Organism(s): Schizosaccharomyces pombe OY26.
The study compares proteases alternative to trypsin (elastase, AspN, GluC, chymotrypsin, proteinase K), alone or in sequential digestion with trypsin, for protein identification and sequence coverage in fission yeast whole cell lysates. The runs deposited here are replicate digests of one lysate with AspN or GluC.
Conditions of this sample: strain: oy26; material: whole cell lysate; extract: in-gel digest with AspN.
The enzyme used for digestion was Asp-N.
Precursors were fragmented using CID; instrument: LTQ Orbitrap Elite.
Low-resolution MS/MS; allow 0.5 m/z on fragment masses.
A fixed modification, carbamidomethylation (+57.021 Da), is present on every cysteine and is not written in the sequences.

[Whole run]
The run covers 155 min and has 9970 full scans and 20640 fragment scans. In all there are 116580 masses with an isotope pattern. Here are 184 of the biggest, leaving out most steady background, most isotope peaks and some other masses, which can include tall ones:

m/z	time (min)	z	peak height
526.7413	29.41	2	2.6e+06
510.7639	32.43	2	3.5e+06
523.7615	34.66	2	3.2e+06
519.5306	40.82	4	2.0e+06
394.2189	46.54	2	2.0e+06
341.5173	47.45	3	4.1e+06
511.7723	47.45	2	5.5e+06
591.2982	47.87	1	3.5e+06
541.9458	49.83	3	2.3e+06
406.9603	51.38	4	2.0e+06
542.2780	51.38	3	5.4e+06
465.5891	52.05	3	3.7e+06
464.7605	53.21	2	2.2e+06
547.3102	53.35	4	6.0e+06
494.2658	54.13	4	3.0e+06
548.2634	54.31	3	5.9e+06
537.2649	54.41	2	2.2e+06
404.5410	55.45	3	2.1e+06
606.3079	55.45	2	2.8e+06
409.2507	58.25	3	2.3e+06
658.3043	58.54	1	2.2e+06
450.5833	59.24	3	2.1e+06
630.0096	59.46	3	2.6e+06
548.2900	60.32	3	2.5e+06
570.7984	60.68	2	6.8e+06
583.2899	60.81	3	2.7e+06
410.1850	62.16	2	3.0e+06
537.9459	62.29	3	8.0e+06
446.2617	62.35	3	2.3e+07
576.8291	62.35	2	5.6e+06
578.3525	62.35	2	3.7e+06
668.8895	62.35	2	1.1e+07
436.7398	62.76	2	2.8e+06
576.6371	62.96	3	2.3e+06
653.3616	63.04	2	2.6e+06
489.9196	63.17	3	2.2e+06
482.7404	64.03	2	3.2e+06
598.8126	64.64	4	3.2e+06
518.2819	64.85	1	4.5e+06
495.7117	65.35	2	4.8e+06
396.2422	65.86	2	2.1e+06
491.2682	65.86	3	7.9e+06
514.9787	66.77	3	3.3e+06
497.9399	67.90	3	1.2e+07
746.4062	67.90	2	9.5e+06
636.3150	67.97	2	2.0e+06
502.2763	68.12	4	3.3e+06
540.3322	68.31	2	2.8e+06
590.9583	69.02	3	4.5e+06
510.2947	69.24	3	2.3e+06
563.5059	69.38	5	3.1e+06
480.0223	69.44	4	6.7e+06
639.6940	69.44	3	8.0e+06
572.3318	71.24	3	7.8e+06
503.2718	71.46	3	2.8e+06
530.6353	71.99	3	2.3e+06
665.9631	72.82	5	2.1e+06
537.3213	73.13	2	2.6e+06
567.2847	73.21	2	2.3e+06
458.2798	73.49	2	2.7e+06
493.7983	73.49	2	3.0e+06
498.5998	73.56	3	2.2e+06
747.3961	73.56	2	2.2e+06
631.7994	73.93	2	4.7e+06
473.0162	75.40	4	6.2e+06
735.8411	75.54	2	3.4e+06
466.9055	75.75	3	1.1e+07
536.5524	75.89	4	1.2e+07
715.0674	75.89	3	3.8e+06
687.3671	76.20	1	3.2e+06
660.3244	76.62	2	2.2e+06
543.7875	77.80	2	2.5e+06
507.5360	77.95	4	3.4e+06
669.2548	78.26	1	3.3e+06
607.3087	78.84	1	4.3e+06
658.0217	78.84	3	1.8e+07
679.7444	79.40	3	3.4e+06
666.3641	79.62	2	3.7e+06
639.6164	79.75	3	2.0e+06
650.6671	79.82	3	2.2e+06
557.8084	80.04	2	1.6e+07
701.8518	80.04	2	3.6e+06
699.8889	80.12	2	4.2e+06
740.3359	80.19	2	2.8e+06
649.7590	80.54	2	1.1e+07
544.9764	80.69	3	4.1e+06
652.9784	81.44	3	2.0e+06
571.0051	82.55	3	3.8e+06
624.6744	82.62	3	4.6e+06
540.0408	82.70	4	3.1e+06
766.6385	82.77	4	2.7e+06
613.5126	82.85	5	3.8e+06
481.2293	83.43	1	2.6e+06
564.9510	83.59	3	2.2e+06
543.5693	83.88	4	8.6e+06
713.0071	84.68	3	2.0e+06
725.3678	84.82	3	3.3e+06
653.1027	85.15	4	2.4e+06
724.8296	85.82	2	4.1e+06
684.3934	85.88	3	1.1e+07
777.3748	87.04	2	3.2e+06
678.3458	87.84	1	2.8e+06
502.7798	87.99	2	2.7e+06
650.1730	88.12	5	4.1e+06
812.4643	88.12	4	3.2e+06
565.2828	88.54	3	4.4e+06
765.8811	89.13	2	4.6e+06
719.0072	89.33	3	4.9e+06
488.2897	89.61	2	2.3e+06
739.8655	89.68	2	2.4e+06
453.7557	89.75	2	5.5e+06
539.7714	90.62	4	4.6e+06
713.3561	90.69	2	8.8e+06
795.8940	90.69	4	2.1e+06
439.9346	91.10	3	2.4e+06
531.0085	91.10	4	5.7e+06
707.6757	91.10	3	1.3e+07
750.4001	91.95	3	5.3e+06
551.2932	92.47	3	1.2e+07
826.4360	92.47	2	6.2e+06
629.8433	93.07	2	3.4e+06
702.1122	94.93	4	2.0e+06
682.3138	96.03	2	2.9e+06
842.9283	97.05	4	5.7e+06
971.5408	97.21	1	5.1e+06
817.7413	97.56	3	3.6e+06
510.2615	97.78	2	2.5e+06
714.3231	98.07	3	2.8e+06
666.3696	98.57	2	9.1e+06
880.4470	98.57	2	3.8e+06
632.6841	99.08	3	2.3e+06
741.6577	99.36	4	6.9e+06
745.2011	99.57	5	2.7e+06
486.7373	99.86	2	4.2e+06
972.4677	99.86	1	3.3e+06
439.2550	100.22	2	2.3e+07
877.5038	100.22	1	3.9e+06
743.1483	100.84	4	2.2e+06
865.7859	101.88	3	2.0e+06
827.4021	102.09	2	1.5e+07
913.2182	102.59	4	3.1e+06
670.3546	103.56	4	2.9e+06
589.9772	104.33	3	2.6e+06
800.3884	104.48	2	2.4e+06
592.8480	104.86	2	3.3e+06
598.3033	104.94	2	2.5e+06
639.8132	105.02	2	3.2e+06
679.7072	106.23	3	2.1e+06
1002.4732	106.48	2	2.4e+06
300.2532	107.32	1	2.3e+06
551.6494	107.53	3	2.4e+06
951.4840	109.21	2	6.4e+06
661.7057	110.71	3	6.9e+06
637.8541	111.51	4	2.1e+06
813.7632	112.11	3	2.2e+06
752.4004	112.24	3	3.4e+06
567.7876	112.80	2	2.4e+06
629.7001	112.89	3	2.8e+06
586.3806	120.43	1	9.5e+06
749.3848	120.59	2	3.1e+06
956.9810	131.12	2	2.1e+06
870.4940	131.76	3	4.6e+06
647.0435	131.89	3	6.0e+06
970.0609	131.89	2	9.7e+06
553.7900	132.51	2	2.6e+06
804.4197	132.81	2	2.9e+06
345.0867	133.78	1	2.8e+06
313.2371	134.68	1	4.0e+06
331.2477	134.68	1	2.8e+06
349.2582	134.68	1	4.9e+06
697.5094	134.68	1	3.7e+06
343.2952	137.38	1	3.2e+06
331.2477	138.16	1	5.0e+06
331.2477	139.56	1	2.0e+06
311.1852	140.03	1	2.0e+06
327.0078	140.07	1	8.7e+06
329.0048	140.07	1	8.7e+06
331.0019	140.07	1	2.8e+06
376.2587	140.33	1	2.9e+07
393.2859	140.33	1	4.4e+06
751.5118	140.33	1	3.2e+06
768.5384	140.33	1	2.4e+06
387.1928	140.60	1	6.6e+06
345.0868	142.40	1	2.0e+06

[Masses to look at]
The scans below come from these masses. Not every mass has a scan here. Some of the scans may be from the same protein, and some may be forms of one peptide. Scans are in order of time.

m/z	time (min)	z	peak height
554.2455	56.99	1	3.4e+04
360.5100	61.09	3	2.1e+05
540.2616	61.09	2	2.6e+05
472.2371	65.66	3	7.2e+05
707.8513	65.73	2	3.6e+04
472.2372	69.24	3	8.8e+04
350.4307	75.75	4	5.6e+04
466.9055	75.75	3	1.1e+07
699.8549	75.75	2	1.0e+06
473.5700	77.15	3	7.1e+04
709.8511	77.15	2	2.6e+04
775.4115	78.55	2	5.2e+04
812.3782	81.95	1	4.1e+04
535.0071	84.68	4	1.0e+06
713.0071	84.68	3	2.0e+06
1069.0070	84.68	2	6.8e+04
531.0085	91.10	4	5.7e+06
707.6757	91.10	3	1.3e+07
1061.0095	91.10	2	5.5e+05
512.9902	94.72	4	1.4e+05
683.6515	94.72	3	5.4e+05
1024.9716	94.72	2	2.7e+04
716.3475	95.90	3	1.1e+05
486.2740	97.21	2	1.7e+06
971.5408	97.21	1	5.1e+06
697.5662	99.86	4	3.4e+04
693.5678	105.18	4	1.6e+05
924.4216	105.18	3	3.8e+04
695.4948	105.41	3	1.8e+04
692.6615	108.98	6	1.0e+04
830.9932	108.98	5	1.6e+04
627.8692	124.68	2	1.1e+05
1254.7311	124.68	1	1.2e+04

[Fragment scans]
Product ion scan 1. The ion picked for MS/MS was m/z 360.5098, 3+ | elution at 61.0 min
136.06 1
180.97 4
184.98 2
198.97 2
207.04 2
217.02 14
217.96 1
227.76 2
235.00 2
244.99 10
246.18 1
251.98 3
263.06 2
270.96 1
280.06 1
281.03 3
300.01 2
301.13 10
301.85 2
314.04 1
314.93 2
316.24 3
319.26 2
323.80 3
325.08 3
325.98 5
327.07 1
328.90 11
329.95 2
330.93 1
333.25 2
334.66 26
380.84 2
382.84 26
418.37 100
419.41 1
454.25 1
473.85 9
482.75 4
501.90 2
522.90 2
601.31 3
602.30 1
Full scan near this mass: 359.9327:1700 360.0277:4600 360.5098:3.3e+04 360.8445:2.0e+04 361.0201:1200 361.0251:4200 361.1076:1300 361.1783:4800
Peak labels:
- 217.02: a2
- 244.99: b2
- 301.13: y5²⁺
- 325.98: y3
- 382.84: y6²⁺
- 418.37: y7²⁺
- 473.85: y8-H2O²⁺
- 482.75: y8²⁺
- 601.31: y5
- 602.30: y5 isotope
Candidate: DEAYFKIHG - 99%
Source protein: Fructose-bisphosphate aldolase (fba1, P36580)

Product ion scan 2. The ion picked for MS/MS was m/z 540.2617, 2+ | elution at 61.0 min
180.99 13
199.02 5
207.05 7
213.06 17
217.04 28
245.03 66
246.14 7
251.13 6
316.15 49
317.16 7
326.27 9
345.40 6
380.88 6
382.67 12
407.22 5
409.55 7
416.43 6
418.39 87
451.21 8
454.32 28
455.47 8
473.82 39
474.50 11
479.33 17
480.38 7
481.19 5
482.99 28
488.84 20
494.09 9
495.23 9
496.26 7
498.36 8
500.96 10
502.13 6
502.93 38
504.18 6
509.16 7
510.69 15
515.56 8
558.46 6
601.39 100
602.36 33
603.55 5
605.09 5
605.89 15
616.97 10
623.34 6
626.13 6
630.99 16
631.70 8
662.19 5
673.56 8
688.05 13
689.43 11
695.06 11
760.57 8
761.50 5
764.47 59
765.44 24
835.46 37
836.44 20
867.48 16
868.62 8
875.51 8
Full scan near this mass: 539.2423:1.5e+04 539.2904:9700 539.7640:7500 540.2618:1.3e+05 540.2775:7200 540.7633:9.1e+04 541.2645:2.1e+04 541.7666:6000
The same neutral mass as scan 1, in a different charge state and at about the same time. The peaks in common include scan 1's b2, y3, y5, y6²⁺, y7²⁺ and y8²⁺.
Peak labels:
- 213.06: y2
- 217.04: a2
- 245.03: b2
- 316.15: b3
- 326.27: y3
- 382.67: y6²⁺
- 418.39: y7²⁺
- 451.21: a4
- 454.32: y4
- 455.47: y4 isotope
- 479.33: b4
- 480.38: b4 isotope
- 482.99: y8²⁺
- 502.93: b8²⁺
- 601.39: y5
- 602.36: y5 isotope
- 764.47: y6
- 765.44: y6 isotope
- 835.46: y7
- 836.44: y7 isotope
- 867.48: b7
- 868.62: b7 isotope
Candidate: DEAYFKIHG - 99%
Source protein: Fructose-bisphosphate aldolase (fba1, P36580)

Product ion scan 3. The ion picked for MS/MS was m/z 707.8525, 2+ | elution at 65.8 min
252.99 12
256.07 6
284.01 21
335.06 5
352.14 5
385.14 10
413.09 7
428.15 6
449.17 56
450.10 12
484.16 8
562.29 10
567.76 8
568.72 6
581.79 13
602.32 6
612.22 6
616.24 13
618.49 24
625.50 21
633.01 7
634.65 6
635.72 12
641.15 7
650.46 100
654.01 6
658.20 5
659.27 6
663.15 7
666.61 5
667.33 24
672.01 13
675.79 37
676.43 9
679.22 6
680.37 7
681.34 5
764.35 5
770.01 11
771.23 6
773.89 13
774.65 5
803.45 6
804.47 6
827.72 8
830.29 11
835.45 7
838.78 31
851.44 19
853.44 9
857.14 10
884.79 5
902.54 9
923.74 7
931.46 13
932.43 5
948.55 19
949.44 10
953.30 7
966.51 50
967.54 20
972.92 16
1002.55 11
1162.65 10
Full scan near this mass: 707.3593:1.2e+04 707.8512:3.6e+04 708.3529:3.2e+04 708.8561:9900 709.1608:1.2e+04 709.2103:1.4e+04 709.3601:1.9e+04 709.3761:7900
Peak labels:
- 252.99: b2
- 335.06: y2-NH3
- 352.14: y2
- 385.14: a3
- 413.09: b3
- 449.17: y3
- 450.10: y3 isotope
- 484.16: b4
- 562.29: y4
- 581.79: y9²⁺
- 612.22: b5
- 625.50: b10²⁺
- 650.46: y10²⁺
- 803.45: y6
- 835.45: b7-H2O
- 853.44: b7
- 931.46: y7
- 932.43: y7 isotope
- 948.55: b8-H2O
- 966.51: b8
- 967.54: b8 isotope
- 1002.55: y8
- 1162.65: y9
Candidate: DHCAKKLLPWM(+15.99) - 99%
Source protein: Fructose-bisphosphate aldolase (fba1, P36580)

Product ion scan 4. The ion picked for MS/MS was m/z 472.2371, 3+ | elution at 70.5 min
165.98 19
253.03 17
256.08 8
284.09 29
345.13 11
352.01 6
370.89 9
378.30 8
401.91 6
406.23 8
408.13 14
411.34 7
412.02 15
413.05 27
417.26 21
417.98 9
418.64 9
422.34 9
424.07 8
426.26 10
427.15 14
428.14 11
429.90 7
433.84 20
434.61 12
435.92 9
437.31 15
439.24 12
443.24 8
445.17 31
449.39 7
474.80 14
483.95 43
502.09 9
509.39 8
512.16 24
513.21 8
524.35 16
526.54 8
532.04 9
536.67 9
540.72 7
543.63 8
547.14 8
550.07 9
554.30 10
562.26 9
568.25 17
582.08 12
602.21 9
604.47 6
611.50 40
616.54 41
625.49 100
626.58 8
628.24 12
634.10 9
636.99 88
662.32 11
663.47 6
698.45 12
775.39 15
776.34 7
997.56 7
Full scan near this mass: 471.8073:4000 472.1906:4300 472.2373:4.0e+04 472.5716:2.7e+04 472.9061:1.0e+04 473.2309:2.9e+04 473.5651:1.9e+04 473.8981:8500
Same neutral mass as scan 3, in a different charge state, but 5 min later. Recurring here: that scan's b2, b3, b10²⁺, y2, y4 and y9²⁺.
Peak labels:
- 165.98: y1
- 253.03: b2
- 352.01: y2
- 370.89: b6²⁺
- 413.05: b3
- 427.15: b7²⁺
- 474.80: b8-H2O²⁺
- 483.95: b8²⁺ or b4
- 502.09: y8²⁺
- 562.26: y4
- 582.08: y9²⁺
- 616.54: b10-H2O²⁺
- 625.49: b10²⁺
Candidate: DHCAKKLLPWM(+15.99) - 99%
Source protein: Fructose-bisphosphate aldolase (fba1, P36580)

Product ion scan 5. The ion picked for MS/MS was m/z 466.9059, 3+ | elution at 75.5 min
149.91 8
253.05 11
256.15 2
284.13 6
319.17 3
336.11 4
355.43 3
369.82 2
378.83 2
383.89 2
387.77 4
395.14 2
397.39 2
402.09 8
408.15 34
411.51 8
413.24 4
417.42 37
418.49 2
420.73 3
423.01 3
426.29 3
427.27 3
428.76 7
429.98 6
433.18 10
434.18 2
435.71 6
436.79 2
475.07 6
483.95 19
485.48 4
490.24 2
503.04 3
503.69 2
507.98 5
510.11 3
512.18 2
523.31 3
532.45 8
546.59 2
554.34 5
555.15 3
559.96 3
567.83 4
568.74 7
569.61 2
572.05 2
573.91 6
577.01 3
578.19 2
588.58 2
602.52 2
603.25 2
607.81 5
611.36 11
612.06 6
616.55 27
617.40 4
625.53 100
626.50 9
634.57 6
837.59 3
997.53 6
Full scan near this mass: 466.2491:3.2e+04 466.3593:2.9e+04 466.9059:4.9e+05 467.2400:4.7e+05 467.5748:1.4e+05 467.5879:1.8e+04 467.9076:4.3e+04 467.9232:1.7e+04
Relative to scan 4, this peptide measures about 15.99 Da lighter. Shared peaks include scan 4's b2 and b10²⁺. Shifted by that mass, divided by the ion's charge: scan 4's y1 to 149.91, y2 to 336.11, y9²⁺ to 573.91.
Peak labels:
- 149.91: y1
- 253.05: b2
- 336.11: y2
- 417.42: b10³⁺
- 433.18: y3
- 434.18: y3 isotope
- 483.95: b4 or b8²⁺
- 573.91: y9²⁺
- 612.06: b5
- 616.55: b10-H2O²⁺ or b10-NH3²⁺
- 625.53: b10²⁺
Candidate: DHCAKKLLPWM - 99%
Source protein: Fructose-bisphosphate aldolase (fba1, P36580)

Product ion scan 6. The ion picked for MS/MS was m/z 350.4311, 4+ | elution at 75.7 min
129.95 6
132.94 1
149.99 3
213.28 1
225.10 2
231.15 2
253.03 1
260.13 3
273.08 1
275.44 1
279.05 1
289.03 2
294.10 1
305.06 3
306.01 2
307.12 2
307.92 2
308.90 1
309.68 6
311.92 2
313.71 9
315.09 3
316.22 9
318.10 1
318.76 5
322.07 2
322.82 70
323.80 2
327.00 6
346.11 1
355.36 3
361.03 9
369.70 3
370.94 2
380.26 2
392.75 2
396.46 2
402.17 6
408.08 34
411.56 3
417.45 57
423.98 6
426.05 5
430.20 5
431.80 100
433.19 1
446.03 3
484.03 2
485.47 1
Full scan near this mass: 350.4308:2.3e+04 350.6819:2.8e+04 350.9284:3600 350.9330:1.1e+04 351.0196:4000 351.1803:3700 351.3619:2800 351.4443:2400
Peak labels:
- 149.99: y1
- 322.82: b8³⁺
- 417.45: b10³⁺
Candidate: DHCAKKLLPWM - 95%
Source protein: Fructose-bisphosphate aldolase (fba1, P36580)

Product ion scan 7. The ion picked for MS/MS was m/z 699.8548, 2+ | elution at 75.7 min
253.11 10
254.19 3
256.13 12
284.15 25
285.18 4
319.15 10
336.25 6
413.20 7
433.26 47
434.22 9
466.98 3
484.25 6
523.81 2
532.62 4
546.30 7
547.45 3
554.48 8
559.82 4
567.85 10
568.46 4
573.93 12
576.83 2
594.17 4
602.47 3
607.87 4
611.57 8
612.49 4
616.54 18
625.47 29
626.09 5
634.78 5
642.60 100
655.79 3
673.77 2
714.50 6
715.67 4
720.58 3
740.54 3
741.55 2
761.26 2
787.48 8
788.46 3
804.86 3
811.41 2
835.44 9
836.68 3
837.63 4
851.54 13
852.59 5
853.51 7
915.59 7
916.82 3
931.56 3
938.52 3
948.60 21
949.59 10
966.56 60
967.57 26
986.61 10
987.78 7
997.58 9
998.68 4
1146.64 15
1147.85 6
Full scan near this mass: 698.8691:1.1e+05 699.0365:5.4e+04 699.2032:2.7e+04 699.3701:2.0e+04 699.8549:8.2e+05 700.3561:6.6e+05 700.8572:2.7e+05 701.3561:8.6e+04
The same neutral mass as scan 5, at another charge and at about the same time. Recurring here: scan 5's b2, b10²⁺, y2, y3 and y9²⁺.
Peak labels:
- 253.11: b2
- 319.15: y2-NH3
- 336.25: y2
- 413.20: b3
- 433.26: y3
- 434.22: y3 isotope
- 484.25: b4
- 546.30: y4
- 547.45: y4 isotope
- 573.93: y9²⁺
- 594.17: b5-H2O
- 625.47: b10²⁺
- 642.60: y10²⁺
- 787.48: y6
- 788.46: y6 isotope
- 835.44: b7-H2O
- 853.51: b7
- 915.59: y7
- 938.52: a8
- 948.60: b8-H2O
- 949.59: b8-H2O isotope
- 966.56: b8
- 967.57: b8 isotope
- 986.61: y8
- 987.78: y8 isotope
- 1146.64: y9
Candidate: DHCAKKLLPWM - 99%
Source protein: Fructose-bisphosphate aldolase (fba1, P36580)

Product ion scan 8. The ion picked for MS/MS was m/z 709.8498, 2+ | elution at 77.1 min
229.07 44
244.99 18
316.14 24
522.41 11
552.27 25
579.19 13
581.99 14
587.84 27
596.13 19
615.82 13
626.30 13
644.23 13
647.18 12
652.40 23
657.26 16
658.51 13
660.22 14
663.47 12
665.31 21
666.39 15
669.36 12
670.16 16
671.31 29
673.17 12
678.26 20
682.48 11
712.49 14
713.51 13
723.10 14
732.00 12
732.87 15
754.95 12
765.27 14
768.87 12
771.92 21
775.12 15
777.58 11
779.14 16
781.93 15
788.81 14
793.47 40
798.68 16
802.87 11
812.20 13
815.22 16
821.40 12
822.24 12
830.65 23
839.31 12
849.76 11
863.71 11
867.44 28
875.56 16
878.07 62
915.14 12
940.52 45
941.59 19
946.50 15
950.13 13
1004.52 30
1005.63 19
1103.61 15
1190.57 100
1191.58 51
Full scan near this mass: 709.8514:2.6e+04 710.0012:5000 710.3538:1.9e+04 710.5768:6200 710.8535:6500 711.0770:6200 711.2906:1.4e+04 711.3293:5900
Against scan 2, this peptide measures about 339.18 Da heavier. Shared peaks include scan 2's b2, b3 and b7. Moved by the same mass: that scan's y2 to 552.27 (y5 here), y3 to 665.31 (y6 here), y4 to 793.47 (y7 here), y5 to 940.52 (y8 here), y6 to 1103.61 (y9 here).
Peak labels:
- 229.07: y2
- 244.99: b2
- 316.14: b3
- 552.27: y5
- 587.84: y10²⁺
- 626.30: b5
- 652.40: y11²⁺
- 665.31: y6
- 793.47: y7
- 867.44: b7
- 940.52: y8
- 941.59: y8 isotope
- 1004.52: b8
- 1005.63: b8 isotope
- 1103.61: y9
- 1190.57: b10
- 1191.58: b10 isotope
Candidate: DEAYFKIHGEPL - 99%
Source protein: Fructose-bisphosphate aldolase (fba1, P36580)

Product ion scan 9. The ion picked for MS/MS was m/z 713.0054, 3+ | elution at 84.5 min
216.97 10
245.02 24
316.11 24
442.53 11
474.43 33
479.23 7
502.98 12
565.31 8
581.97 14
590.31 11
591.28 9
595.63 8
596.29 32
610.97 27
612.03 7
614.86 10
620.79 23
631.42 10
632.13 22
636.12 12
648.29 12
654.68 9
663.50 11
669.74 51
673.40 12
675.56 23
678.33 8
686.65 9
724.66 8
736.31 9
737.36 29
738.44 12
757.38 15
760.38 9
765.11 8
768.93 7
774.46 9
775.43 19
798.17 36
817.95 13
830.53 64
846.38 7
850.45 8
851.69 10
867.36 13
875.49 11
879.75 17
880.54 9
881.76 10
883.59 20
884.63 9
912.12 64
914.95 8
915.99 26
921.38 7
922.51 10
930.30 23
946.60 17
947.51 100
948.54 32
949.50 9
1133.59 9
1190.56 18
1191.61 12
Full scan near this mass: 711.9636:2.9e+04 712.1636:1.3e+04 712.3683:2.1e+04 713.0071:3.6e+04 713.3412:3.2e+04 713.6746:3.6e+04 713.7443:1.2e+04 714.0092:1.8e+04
Against scan 8, the neutral mass is about 718.31 Da heavier. Recurring here: that scan's b2, b3, b7 and b10. Shifted by that mass: that scan's y2 to 947.51 (y8 here).
Peak labels:
- 245.02: b2
- 316.11: b3
- 474.43: y8²⁺
- 479.23: b4
- 502.98: b8²⁺
- 590.31: y5
- 595.63: b10²⁺
- 669.74: b17³⁺
- 736.31: b6-H2O
- 737.36: y6
- 738.44: y6 isotope
- 774.46: b13²⁺
- 817.95: b14²⁺
- 867.36: b7
- 930.30: b16²⁺
- 947.51: y8
- 948.54: y8 isotope
- 1133.59: y10
- 1190.56: b10
- 1191.61: b10 isotope
Candidate: DEAYFKIHGEPLFSSHM(+15.99)L - 99%
Source protein: Fructose-bisphosphate aldolase (fba1, P36580)

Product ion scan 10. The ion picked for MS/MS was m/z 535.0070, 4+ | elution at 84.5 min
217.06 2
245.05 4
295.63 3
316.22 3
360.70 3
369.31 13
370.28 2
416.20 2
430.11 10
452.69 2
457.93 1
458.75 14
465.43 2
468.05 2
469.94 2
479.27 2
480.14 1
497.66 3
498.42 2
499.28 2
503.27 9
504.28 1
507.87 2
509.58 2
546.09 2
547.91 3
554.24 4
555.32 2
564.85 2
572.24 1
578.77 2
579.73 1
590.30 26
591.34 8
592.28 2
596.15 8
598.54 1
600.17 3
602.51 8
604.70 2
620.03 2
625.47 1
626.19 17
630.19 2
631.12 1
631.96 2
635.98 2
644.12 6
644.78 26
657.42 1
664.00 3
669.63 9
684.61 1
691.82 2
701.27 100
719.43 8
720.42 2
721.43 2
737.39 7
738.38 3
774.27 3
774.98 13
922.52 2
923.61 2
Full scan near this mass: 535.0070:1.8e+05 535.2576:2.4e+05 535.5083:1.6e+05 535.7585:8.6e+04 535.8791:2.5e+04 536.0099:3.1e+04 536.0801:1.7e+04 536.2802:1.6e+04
The same neutral mass as scan 9, at another charge and at about the same time. Shared peaks include scan 9's b2, b3, b4, b17³⁺ and y5.
Peak labels:
- 245.05: b2
- 295.63: y5²⁺
- 316.22: b3
- 369.31: y6²⁺
- 430.11: b11³⁺
- 479.27: b4
- 503.27: y4
- 504.28: y4 isotope
- 590.30: y5
- 591.34: y5 isotope
- 626.19: b5
- 644.78: b11²⁺
- 669.63: b17³⁺
- 701.27: b12²⁺
- 719.43: y6-H2O
- 720.42: y6-H2O isotope
Candidate: DEAYFKIHGEPLFSSHM(+15.99)L - 99%
Source protein: Fructose-bisphosphate aldolase (fba1, P36580)

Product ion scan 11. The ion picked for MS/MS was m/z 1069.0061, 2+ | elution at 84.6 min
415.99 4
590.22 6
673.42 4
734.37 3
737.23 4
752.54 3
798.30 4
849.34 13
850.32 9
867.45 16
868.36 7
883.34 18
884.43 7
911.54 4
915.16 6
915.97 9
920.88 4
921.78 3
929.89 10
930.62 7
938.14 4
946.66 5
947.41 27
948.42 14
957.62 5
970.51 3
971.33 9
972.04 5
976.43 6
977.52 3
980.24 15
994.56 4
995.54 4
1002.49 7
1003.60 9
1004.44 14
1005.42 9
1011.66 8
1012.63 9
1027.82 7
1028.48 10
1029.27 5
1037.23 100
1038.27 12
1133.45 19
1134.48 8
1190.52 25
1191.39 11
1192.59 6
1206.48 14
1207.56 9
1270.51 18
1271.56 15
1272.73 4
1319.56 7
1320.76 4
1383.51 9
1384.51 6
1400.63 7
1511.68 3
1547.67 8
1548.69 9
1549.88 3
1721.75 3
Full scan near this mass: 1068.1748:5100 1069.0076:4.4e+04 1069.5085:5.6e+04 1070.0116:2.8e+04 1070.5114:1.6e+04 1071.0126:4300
The same neutral mass as scan 9, at another charge and at about the same time. Shared peaks include that scan's b7, b10, b16²⁺, y5, y8 and y10.
Peak labels:
- 590.22: y5
- 849.34: b7-H2O
- 850.32: y7 or b7-NH3
- 867.45: b7
- 868.36: b7 isotope
- 911.54: y15²⁺
- 929.89: b16²⁺
- 947.41: y8
- 948.42: y8 isotope
- 976.43: a8
- 1002.49: y17-H2O²⁺
- 1003.60: b17²⁺
- 1004.44: b8
- 1005.42: b8 isotope
- 1011.66: y17²⁺
- 1133.45: y10
- 1134.48: y10 isotope
- 1190.52: b10
- 1191.39: b10 isotope
- 1270.51: y11
- 1271.56: y11 isotope
- 1383.51: y12
- 1384.51: y12 isotope
- 1400.63: b12
- 1511.68: y13
- 1547.67: b13
- 1548.69: b13 isotope
- 1721.75: b15
Candidate: DEAYFKIHGEPLFSSHM(+15.99)L - 99%
Source protein: Fructose-bisphosphate aldolase (fba1, P36580)

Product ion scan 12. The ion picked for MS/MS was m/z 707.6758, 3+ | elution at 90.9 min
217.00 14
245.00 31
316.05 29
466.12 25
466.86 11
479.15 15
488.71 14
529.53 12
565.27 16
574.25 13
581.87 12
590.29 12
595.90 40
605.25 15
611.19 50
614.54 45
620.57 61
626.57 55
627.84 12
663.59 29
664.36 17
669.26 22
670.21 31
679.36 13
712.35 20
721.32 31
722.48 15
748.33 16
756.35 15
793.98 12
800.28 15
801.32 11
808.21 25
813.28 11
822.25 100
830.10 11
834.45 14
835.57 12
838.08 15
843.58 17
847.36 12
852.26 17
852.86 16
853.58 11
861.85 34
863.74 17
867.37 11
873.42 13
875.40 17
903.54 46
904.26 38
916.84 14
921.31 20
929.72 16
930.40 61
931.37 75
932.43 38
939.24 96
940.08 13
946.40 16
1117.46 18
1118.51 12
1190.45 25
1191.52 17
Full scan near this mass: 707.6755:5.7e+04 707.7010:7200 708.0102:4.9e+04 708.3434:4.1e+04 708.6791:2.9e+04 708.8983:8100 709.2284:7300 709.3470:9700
Relative to scan 9, this peptide measures about 15.99 Da lighter. Shared peaks include scan 9's b2, b3, b4, b7, b10, b10²⁺ and b16²⁺. Shifted by that mass: scan 9's y5 to 574.25, y6 to 721.32, y8 to 931.37, y10 to 1117.46.
Peak labels:
- 217.00: a2
- 245.00: b2
- 316.05: b3
- 479.15: b4
- 574.25: y5
- 595.90: b10²⁺
- 626.57: y16³⁺
- 627.84: y11²⁺
- 721.32: y6
- 722.48: y6 isotope
- 748.33: y13²⁺
- 822.25: y14²⁺
- 834.45: y7
- 861.85: b15²⁺
- 867.37: b7
- 903.54: y15²⁺
- 930.40: b16²⁺
- 931.37: y8
- 932.43: y8 isotope
- 939.24: y16²⁺
- 1117.46: y10
- 1118.51: y10 isotope
- 1190.45: b10
- 1191.52: b10 isotope
Candidate: DEAYFKIHGEPLFSSHML - 99%
Source protein: Fructose-bisphosphate aldolase (fba1, P36580)

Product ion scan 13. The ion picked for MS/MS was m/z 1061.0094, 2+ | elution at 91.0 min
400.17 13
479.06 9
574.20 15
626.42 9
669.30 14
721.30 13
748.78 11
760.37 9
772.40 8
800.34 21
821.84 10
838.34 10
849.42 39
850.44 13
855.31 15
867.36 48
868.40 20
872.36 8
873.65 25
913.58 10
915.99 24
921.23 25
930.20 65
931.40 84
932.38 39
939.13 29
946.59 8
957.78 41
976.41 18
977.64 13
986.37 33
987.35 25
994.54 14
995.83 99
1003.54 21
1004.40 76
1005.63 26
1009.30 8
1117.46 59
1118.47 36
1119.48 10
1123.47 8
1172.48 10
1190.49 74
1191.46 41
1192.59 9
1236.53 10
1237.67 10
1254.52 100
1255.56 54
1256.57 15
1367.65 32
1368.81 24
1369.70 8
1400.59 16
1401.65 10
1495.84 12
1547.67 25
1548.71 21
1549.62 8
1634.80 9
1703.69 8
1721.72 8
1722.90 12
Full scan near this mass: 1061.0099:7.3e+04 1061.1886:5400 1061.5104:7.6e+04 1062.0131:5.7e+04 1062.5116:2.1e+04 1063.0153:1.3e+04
Same neutral mass as scan 12, in a different charge state and at about the same time. Shared peaks include scan 12's b10, y5, y6, y8, y10, y13²⁺, y14²⁺ and y16²⁺.
Peak labels:
- 400.17: y3
- 479.06: b4
- 574.20: y5
- 721.30: y6
- 748.78: y13²⁺
- 821.84: y14²⁺
- 849.42: b7-H2O
- 850.44: b7-H2O isotope
- 867.36: b7
- 868.40: b7 isotope
- 930.20: b16²⁺ or y16-H2O²⁺
- 931.40: y8
- 932.38: y8 isotope
- 939.13: y16²⁺
- 976.41: a8
- 986.37: b8-H2O
- 994.54: y17-H2O²⁺
- 1003.54: y17²⁺
- 1004.40: b8
- 1117.46: y10
- 1118.47: y10 isotope
- 1172.48: b10-H2O
- 1190.49: b10
- 1191.46: b10 isotope
- 1236.53: y11-H2O
- 1254.52: y11
- 1255.56: y11 isotope
- 1367.65: y12
- 1368.81: y12 isotope
- 1400.59: b12
- 1401.65: b12 isotope
- 1495.84: y13
- 1547.67: b13
- 1548.71: b13 isotope
- 1634.80: b14
- 1703.69: b15-H2O
- 1721.72: b15
Candidate: DEAYFKIHGEPLFSSHML - 99%
Source protein: Fructose-bisphosphate aldolase (fba1, P36580)

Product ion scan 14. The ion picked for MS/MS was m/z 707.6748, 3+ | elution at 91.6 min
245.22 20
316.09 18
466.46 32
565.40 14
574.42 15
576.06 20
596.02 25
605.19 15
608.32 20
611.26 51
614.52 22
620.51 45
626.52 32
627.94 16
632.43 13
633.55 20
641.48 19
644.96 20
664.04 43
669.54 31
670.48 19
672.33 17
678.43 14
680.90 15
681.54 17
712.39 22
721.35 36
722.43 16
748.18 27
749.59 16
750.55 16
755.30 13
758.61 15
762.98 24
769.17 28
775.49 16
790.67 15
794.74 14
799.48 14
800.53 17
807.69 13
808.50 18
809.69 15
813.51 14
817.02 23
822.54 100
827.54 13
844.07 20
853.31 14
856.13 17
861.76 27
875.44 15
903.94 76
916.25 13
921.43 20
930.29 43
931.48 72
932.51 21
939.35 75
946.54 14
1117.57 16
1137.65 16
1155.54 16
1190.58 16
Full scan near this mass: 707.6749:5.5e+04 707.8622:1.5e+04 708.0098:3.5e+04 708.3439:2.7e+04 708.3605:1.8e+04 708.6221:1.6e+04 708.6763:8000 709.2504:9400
Same neutral mass as scan 13, in a different charge state. Recurring here: that scan's b10, y5, y6, y8, y10 and y16²⁺.
Peak labels:
- 245.22: b2 or y2-H2O
- 316.09: b3
- 466.46: y8²⁺
- 574.42: y5
- 596.02: b10²⁺
- 608.32: b5-H2O
- 620.51: b16³⁺
- 626.52: y16³⁺ or b5
- 627.94: y11²⁺
- 669.54: y17³⁺
- 721.35: y6
- 722.43: y6 isotope
- 861.76: b15²⁺
- 903.94: y15²⁺
- 930.29: b16²⁺
- 931.48: y8
- 932.51: y8 isotope
- 939.35: y16²⁺
- 1117.57: y10
- 1190.58: b10
Candidate: DEAYFKIHGEPLFSSHML - 99%
Source protein: Fructose-bisphosphate aldolase (fba1, P36580)

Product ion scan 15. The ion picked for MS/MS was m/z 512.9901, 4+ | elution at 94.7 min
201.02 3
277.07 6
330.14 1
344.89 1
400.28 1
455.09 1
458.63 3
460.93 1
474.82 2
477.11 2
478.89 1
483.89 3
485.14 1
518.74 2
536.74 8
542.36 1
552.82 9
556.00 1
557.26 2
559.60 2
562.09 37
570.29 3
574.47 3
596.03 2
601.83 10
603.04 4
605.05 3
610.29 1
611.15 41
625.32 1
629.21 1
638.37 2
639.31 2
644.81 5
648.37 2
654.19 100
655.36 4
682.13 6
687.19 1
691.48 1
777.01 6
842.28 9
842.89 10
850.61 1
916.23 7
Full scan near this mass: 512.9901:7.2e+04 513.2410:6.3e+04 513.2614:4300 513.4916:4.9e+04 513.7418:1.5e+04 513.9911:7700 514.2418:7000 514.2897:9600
Peak labels:
- 201.02: y2-H2O
- 483.89: b8²⁺
- 562.09: b14³⁺
- 611.15: b15³⁺
- 654.19: b16³⁺
- 777.01: b13²⁺
- 842.89: b14²⁺
- 916.23: b15²⁺
Candidate: DHCAKKLLPWMDGMFEA - 99%
Source protein: Fructose-bisphosphate aldolase (fba1, P36580)

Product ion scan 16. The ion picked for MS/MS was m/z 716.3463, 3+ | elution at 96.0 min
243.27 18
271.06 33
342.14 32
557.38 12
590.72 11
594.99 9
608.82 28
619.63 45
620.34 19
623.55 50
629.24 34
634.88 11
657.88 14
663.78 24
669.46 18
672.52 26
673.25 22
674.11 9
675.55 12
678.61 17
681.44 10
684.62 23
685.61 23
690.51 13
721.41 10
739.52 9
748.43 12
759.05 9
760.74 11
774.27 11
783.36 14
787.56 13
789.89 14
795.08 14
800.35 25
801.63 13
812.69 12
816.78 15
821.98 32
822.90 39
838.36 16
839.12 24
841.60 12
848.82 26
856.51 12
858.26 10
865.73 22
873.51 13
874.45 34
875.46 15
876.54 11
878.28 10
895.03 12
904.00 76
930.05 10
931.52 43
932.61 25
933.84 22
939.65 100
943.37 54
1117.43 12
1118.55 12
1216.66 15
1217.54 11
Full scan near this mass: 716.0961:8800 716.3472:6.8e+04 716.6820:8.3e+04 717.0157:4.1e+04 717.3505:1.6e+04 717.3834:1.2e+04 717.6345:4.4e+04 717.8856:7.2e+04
Relative to scan 12, the neutral mass is about 26.01 Da heavier. Shared peaks include scan 12's y6, y8, y10, y13²⁺ and y14²⁺. Shifted by that mass, divided by the ion's charge: that scan's b2 to 271.06, b3 to 342.14, b10 to 1216.66, b10²⁺ to 608.82, b15²⁺ to 874.45.
Peak labels:
- 271.06: b2
- 342.14: b3
- 608.82: b10²⁺
- 629.24: b16³⁺
- 684.62: y12²⁺
- 721.41: y6
- 748.43: y13²⁺
- 787.56: b13²⁺
- 821.98: y14²⁺
- 874.45: b15²⁺
- 931.52: y8
- 932.61: y8 isotope
- 943.37: b16²⁺
- 1117.43: y10
- 1216.66: b10
- 1217.54: b10 isotope
Candidate: (+26.02)-DEAYFKIHGEPLFSSHML - 75%
Source protein: Fructose-bisphosphate aldolase (fba1, P36580), if the peptide is right

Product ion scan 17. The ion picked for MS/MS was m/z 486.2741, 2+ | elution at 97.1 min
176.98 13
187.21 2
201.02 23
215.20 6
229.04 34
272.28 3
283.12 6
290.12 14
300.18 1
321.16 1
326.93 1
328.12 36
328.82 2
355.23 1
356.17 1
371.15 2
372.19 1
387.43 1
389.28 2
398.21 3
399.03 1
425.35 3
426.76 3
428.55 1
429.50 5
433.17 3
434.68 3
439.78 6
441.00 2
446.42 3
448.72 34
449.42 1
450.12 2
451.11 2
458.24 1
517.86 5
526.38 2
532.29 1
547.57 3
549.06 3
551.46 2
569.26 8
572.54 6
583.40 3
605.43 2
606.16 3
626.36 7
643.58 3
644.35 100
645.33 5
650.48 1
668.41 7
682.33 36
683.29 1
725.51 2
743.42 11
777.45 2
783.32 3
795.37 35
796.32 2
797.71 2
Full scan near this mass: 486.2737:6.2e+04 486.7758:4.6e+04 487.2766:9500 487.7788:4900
Peak labels:
- 176.98: y2
- 201.02: a2
- 229.04: b2
- 290.12: y3
- 328.12: b3
- 389.28: y4
- 583.40: b6
- 626.36: y7-H2O
- 644.35: y7
- 645.33: y7 isotope
- 682.33: b7
- 683.29: b7 isotope
- 743.42: y8
- 795.37: b8
- 796.32: b8 isotope
Candidate: DIVPTGVITG - 99%
Source protein: Fructose-bisphosphate aldolase (fba1, P36580)

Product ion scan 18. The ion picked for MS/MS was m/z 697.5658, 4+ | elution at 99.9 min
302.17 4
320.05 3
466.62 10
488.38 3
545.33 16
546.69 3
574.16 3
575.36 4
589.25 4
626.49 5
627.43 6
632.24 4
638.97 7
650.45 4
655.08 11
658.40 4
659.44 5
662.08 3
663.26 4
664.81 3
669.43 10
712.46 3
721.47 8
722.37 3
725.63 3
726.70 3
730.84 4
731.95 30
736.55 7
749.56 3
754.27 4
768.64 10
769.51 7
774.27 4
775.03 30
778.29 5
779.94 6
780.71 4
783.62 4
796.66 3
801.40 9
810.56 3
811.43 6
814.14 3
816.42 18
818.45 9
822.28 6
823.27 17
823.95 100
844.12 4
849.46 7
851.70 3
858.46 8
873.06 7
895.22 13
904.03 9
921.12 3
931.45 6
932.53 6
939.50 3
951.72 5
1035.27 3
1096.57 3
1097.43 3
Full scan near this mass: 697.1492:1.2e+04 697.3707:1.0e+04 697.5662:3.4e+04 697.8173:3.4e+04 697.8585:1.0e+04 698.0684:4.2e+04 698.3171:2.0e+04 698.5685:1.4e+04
Compared with scan 12, the neutral mass is about 666.23 Da heavier. Recurring here: scan 12's y5, y6 and y8.
Peak labels:
- 320.05: b3
- 466.62: y8²⁺
- 574.16: y5
- 669.43: y17³⁺
- 721.47: y6
- 722.37: y6 isotope
- 816.42: y7-H2O
- 931.45: y8
- 1096.57: y19²⁺
Candidate: DGM(+15.99)FEADEAYFKIHGEPLFSSHML - 90%
Source protein: Fructose-bisphosphate aldolase (fba1, P36580)

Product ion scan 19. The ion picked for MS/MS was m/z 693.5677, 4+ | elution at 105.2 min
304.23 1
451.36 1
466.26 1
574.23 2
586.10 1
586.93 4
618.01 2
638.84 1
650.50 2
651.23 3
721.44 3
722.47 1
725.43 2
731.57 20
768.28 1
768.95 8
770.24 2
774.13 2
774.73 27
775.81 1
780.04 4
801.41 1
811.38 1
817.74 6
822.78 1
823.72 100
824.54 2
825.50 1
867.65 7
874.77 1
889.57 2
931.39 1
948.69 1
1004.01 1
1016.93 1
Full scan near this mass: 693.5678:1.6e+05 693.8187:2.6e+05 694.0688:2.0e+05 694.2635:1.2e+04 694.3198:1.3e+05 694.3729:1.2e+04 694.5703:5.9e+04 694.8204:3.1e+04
Peak labels:
- 651.23: b6
- 721.44: y6
- 722.47: y6 isotope
- 731.57: y19³⁺
- 774.73: y20³⁺
- 823.72: y21³⁺
Candidate: DGMFEADEAYFKIHGEPLFSSHML - 90%
Source protein: Fructose-bisphosphate aldolase (fba1, P36580)

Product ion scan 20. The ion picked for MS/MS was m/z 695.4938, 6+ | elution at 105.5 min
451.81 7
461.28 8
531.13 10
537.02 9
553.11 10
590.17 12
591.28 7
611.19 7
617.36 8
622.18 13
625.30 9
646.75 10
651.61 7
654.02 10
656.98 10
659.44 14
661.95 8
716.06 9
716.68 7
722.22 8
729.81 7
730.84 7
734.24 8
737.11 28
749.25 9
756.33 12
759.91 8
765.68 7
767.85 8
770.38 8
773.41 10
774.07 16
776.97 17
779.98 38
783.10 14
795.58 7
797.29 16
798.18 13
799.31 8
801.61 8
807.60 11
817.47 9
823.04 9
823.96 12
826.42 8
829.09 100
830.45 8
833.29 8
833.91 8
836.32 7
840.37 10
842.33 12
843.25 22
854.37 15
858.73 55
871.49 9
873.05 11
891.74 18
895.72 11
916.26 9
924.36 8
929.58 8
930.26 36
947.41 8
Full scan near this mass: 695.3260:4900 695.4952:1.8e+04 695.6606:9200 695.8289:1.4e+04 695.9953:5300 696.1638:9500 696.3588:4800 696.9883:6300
Peak labels:
- 590.17: y5
- 625.30: b10²⁺
- 779.98: y20³⁺
- 829.09: y21³⁺
- 836.32: b7-NH3
- 947.41: y8
Candidate: DHCAKKLLPWMDGMFEADEAYFKIHGEPLFSSHM(+15.99)L selected as M+1 - 90%
Source protein: Fructose-bisphosphate aldolase (fba1, P36580)

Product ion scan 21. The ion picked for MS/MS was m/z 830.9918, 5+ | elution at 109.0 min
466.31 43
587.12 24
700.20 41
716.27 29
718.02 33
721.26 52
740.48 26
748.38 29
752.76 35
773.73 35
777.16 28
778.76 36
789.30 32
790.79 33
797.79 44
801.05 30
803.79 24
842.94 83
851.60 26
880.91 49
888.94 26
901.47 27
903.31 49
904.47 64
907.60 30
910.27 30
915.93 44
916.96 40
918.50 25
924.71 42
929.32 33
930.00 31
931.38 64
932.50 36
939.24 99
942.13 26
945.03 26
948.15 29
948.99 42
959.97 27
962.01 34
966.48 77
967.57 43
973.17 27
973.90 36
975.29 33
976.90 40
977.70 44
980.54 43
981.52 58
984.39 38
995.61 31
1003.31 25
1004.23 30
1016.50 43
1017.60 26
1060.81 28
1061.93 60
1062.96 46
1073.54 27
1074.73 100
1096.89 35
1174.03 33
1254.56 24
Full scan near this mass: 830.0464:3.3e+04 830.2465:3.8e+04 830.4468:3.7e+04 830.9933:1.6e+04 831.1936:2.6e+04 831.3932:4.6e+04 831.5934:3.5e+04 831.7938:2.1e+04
Compared with scan 13, this peptide measures about 2029.92 Da heavier. The peaks in common include scan 13's y6, y8, y11 and y17²⁺.
Peak labels:
- 716.27: b18³⁺
- 721.26: y6
- 740.48: b6
- 748.38: b12²⁺ or y13²⁺
- 915.93: b15²⁺
- 924.71: y24³⁺
- 931.38: y8
- 932.50: y8 isotope
- 966.48: b8
- 967.57: b8 isotope
- 980.54: b16²⁺
- 1003.31: y17²⁺
- 1060.81: y18²⁺
- 1073.54: b18²⁺
- 1096.89: y19²⁺
- 1254.56: y11
Candidate: DHCAKKLLPWMDGMFEADEAYFKIHGEPLFSSHML - 90%
Source protein: Fructose-bisphosphate aldolase (fba1, P36580)

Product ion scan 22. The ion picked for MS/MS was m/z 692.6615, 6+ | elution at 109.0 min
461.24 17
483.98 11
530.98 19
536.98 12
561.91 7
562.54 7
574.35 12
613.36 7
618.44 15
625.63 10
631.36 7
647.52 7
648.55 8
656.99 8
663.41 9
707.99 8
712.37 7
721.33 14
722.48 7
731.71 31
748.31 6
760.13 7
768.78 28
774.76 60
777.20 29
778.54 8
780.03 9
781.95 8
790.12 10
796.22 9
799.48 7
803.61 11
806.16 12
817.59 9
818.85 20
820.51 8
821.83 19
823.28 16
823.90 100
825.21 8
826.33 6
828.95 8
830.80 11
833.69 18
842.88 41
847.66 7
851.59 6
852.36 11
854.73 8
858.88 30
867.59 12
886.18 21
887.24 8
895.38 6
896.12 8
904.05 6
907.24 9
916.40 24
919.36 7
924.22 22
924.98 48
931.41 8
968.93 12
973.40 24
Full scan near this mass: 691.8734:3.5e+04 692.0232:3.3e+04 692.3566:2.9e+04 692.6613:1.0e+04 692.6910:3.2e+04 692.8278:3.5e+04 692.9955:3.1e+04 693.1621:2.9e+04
Compared with scan 19, the neutral mass is about 1379.68 Da heavier. Recurring here: scan 19's y6, y19³⁺ and y20³⁺.
Peak labels:
- 483.98: b8²⁺ or b4
- 530.98: y9²⁺
- 574.35: y5
- 625.63: b10²⁺
- 721.33: y6
- 722.48: y6 isotope
- 731.71: y19³⁺
- 774.76: y20³⁺
- 842.88: b14²⁺
- 931.41: y8
Candidate: DHCAKKLLPWMDGMFEADEAYFKIHGEPLFSSHML - 90%
Source protein: Fructose-bisphosphate aldolase (fba1, P36580)

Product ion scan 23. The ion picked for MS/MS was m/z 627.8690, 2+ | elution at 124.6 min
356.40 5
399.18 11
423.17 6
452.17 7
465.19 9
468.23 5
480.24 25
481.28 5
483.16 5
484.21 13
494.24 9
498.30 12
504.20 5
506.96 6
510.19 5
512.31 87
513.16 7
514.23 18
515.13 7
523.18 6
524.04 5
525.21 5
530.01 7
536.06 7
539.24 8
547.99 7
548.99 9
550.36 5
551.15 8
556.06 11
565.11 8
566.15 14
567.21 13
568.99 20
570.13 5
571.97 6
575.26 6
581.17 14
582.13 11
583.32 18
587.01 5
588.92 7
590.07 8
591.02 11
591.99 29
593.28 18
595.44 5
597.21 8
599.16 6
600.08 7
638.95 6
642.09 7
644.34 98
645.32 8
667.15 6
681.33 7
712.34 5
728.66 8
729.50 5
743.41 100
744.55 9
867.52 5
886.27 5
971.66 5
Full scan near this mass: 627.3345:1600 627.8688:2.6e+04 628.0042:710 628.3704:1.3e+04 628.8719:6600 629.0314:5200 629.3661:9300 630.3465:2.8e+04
Compared with scan 17, the neutral mass is about 283.19 Da heavier. The peaks in common include scan 17's y7 and y8. Moved by the same mass: scan 17's b2 to 512.31 (b5 here).
Peak labels:
- 399.18: b4
- 484.21: a5
- 494.24: b5-H2O
- 512.31: b5
- 513.16: b5 isotope
- 593.28: b6-H2O
- 644.34: y7
- 645.32: y7 isotope
- 743.41: y8
- 744.55: y8 isotope
- 971.66: y10
Candidate: GILDIVPTGVITG - 90%
Source protein: Fructose-bisphosphate aldolase (fba1, P36580)

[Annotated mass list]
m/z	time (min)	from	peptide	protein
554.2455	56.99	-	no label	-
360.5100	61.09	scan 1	DEAYFKIHG	fba1
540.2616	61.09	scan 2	DEAYFKIHG	fba1
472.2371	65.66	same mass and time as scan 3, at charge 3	DHCAKKLLPWM(+15.99)	fba1
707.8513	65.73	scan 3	DHCAKKLLPWM(+15.99)	fba1
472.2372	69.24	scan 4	DHCAKKLLPWM(+15.99)	fba1
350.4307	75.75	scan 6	DHCAKKLLPWM	fba1
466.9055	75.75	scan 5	DHCAKKLLPWM	fba1
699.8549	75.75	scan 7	DHCAKKLLPWM	fba1
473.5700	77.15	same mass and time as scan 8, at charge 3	DEAYFKIHGEPL	fba1
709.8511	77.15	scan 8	DEAYFKIHGEPL	fba1
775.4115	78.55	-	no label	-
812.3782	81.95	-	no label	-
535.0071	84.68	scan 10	DEAYFKIHGEPLFSSHM(+15.99)L	fba1
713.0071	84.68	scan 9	DEAYFKIHGEPLFSSHM(+15.99)L	fba1
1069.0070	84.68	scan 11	DEAYFKIHGEPLFSSHM(+15.99)L	fba1
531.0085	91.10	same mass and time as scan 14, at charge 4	DEAYFKIHGEPLFSSHML	fba1
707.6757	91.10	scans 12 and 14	DEAYFKIHGEPLFSSHML	fba1
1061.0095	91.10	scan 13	DEAYFKIHGEPLFSSHML	fba1
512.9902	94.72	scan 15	DHCAKKLLPWMDGMFEA	fba1
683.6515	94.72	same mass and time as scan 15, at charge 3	DHCAKKLLPWMDGMFEA	fba1
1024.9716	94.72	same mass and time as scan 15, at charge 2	DHCAKKLLPWMDGMFEA	fba1
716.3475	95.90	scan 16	(+26.02)-DEAYFKIHGEPLFSSHML (uncertain)	fba1, if the peptide is right
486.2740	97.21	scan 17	DIVPTGVITG	fba1
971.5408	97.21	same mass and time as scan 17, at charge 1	DIVPTGVITG	fba1
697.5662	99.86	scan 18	DGM(+15.99)FEADEAYFKIHGEPLFSSHML	fba1
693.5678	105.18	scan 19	DGMFEADEAYFKIHGEPLFSSHML	fba1
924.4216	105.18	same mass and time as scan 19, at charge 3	DGMFEADEAYFKIHGEPLFSSHML	fba1
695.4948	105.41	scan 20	DHCAKKLLPWMDGMFEADEAYFKIHGEPLFSSHM(+15.99)L selected as M+1	fba1
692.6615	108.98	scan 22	DHCAKKLLPWMDGMFEADEAYFKIHGEPLFSSHML	fba1
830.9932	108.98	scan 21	DHCAKKLLPWMDGMFEADEAYFKIHGEPLFSSHML	fba1
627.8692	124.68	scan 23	GILDIVPTGVITG	fba1
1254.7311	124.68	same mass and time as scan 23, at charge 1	GILDIVPTGVITG	fba1

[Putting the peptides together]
- Scans 1, 2, 3, 4, 5, 6, 7, 8, 9, 10, 11, 12, 13, 14, 15, 17, 18, 19, 20, 21, 22 and 23: 9 peptides of Fructose-bisphosphate aldolase (fba1, P36580). These scans cover residues 2-14 and 108-142 of its 358 residues. Scan 16 may belong here too.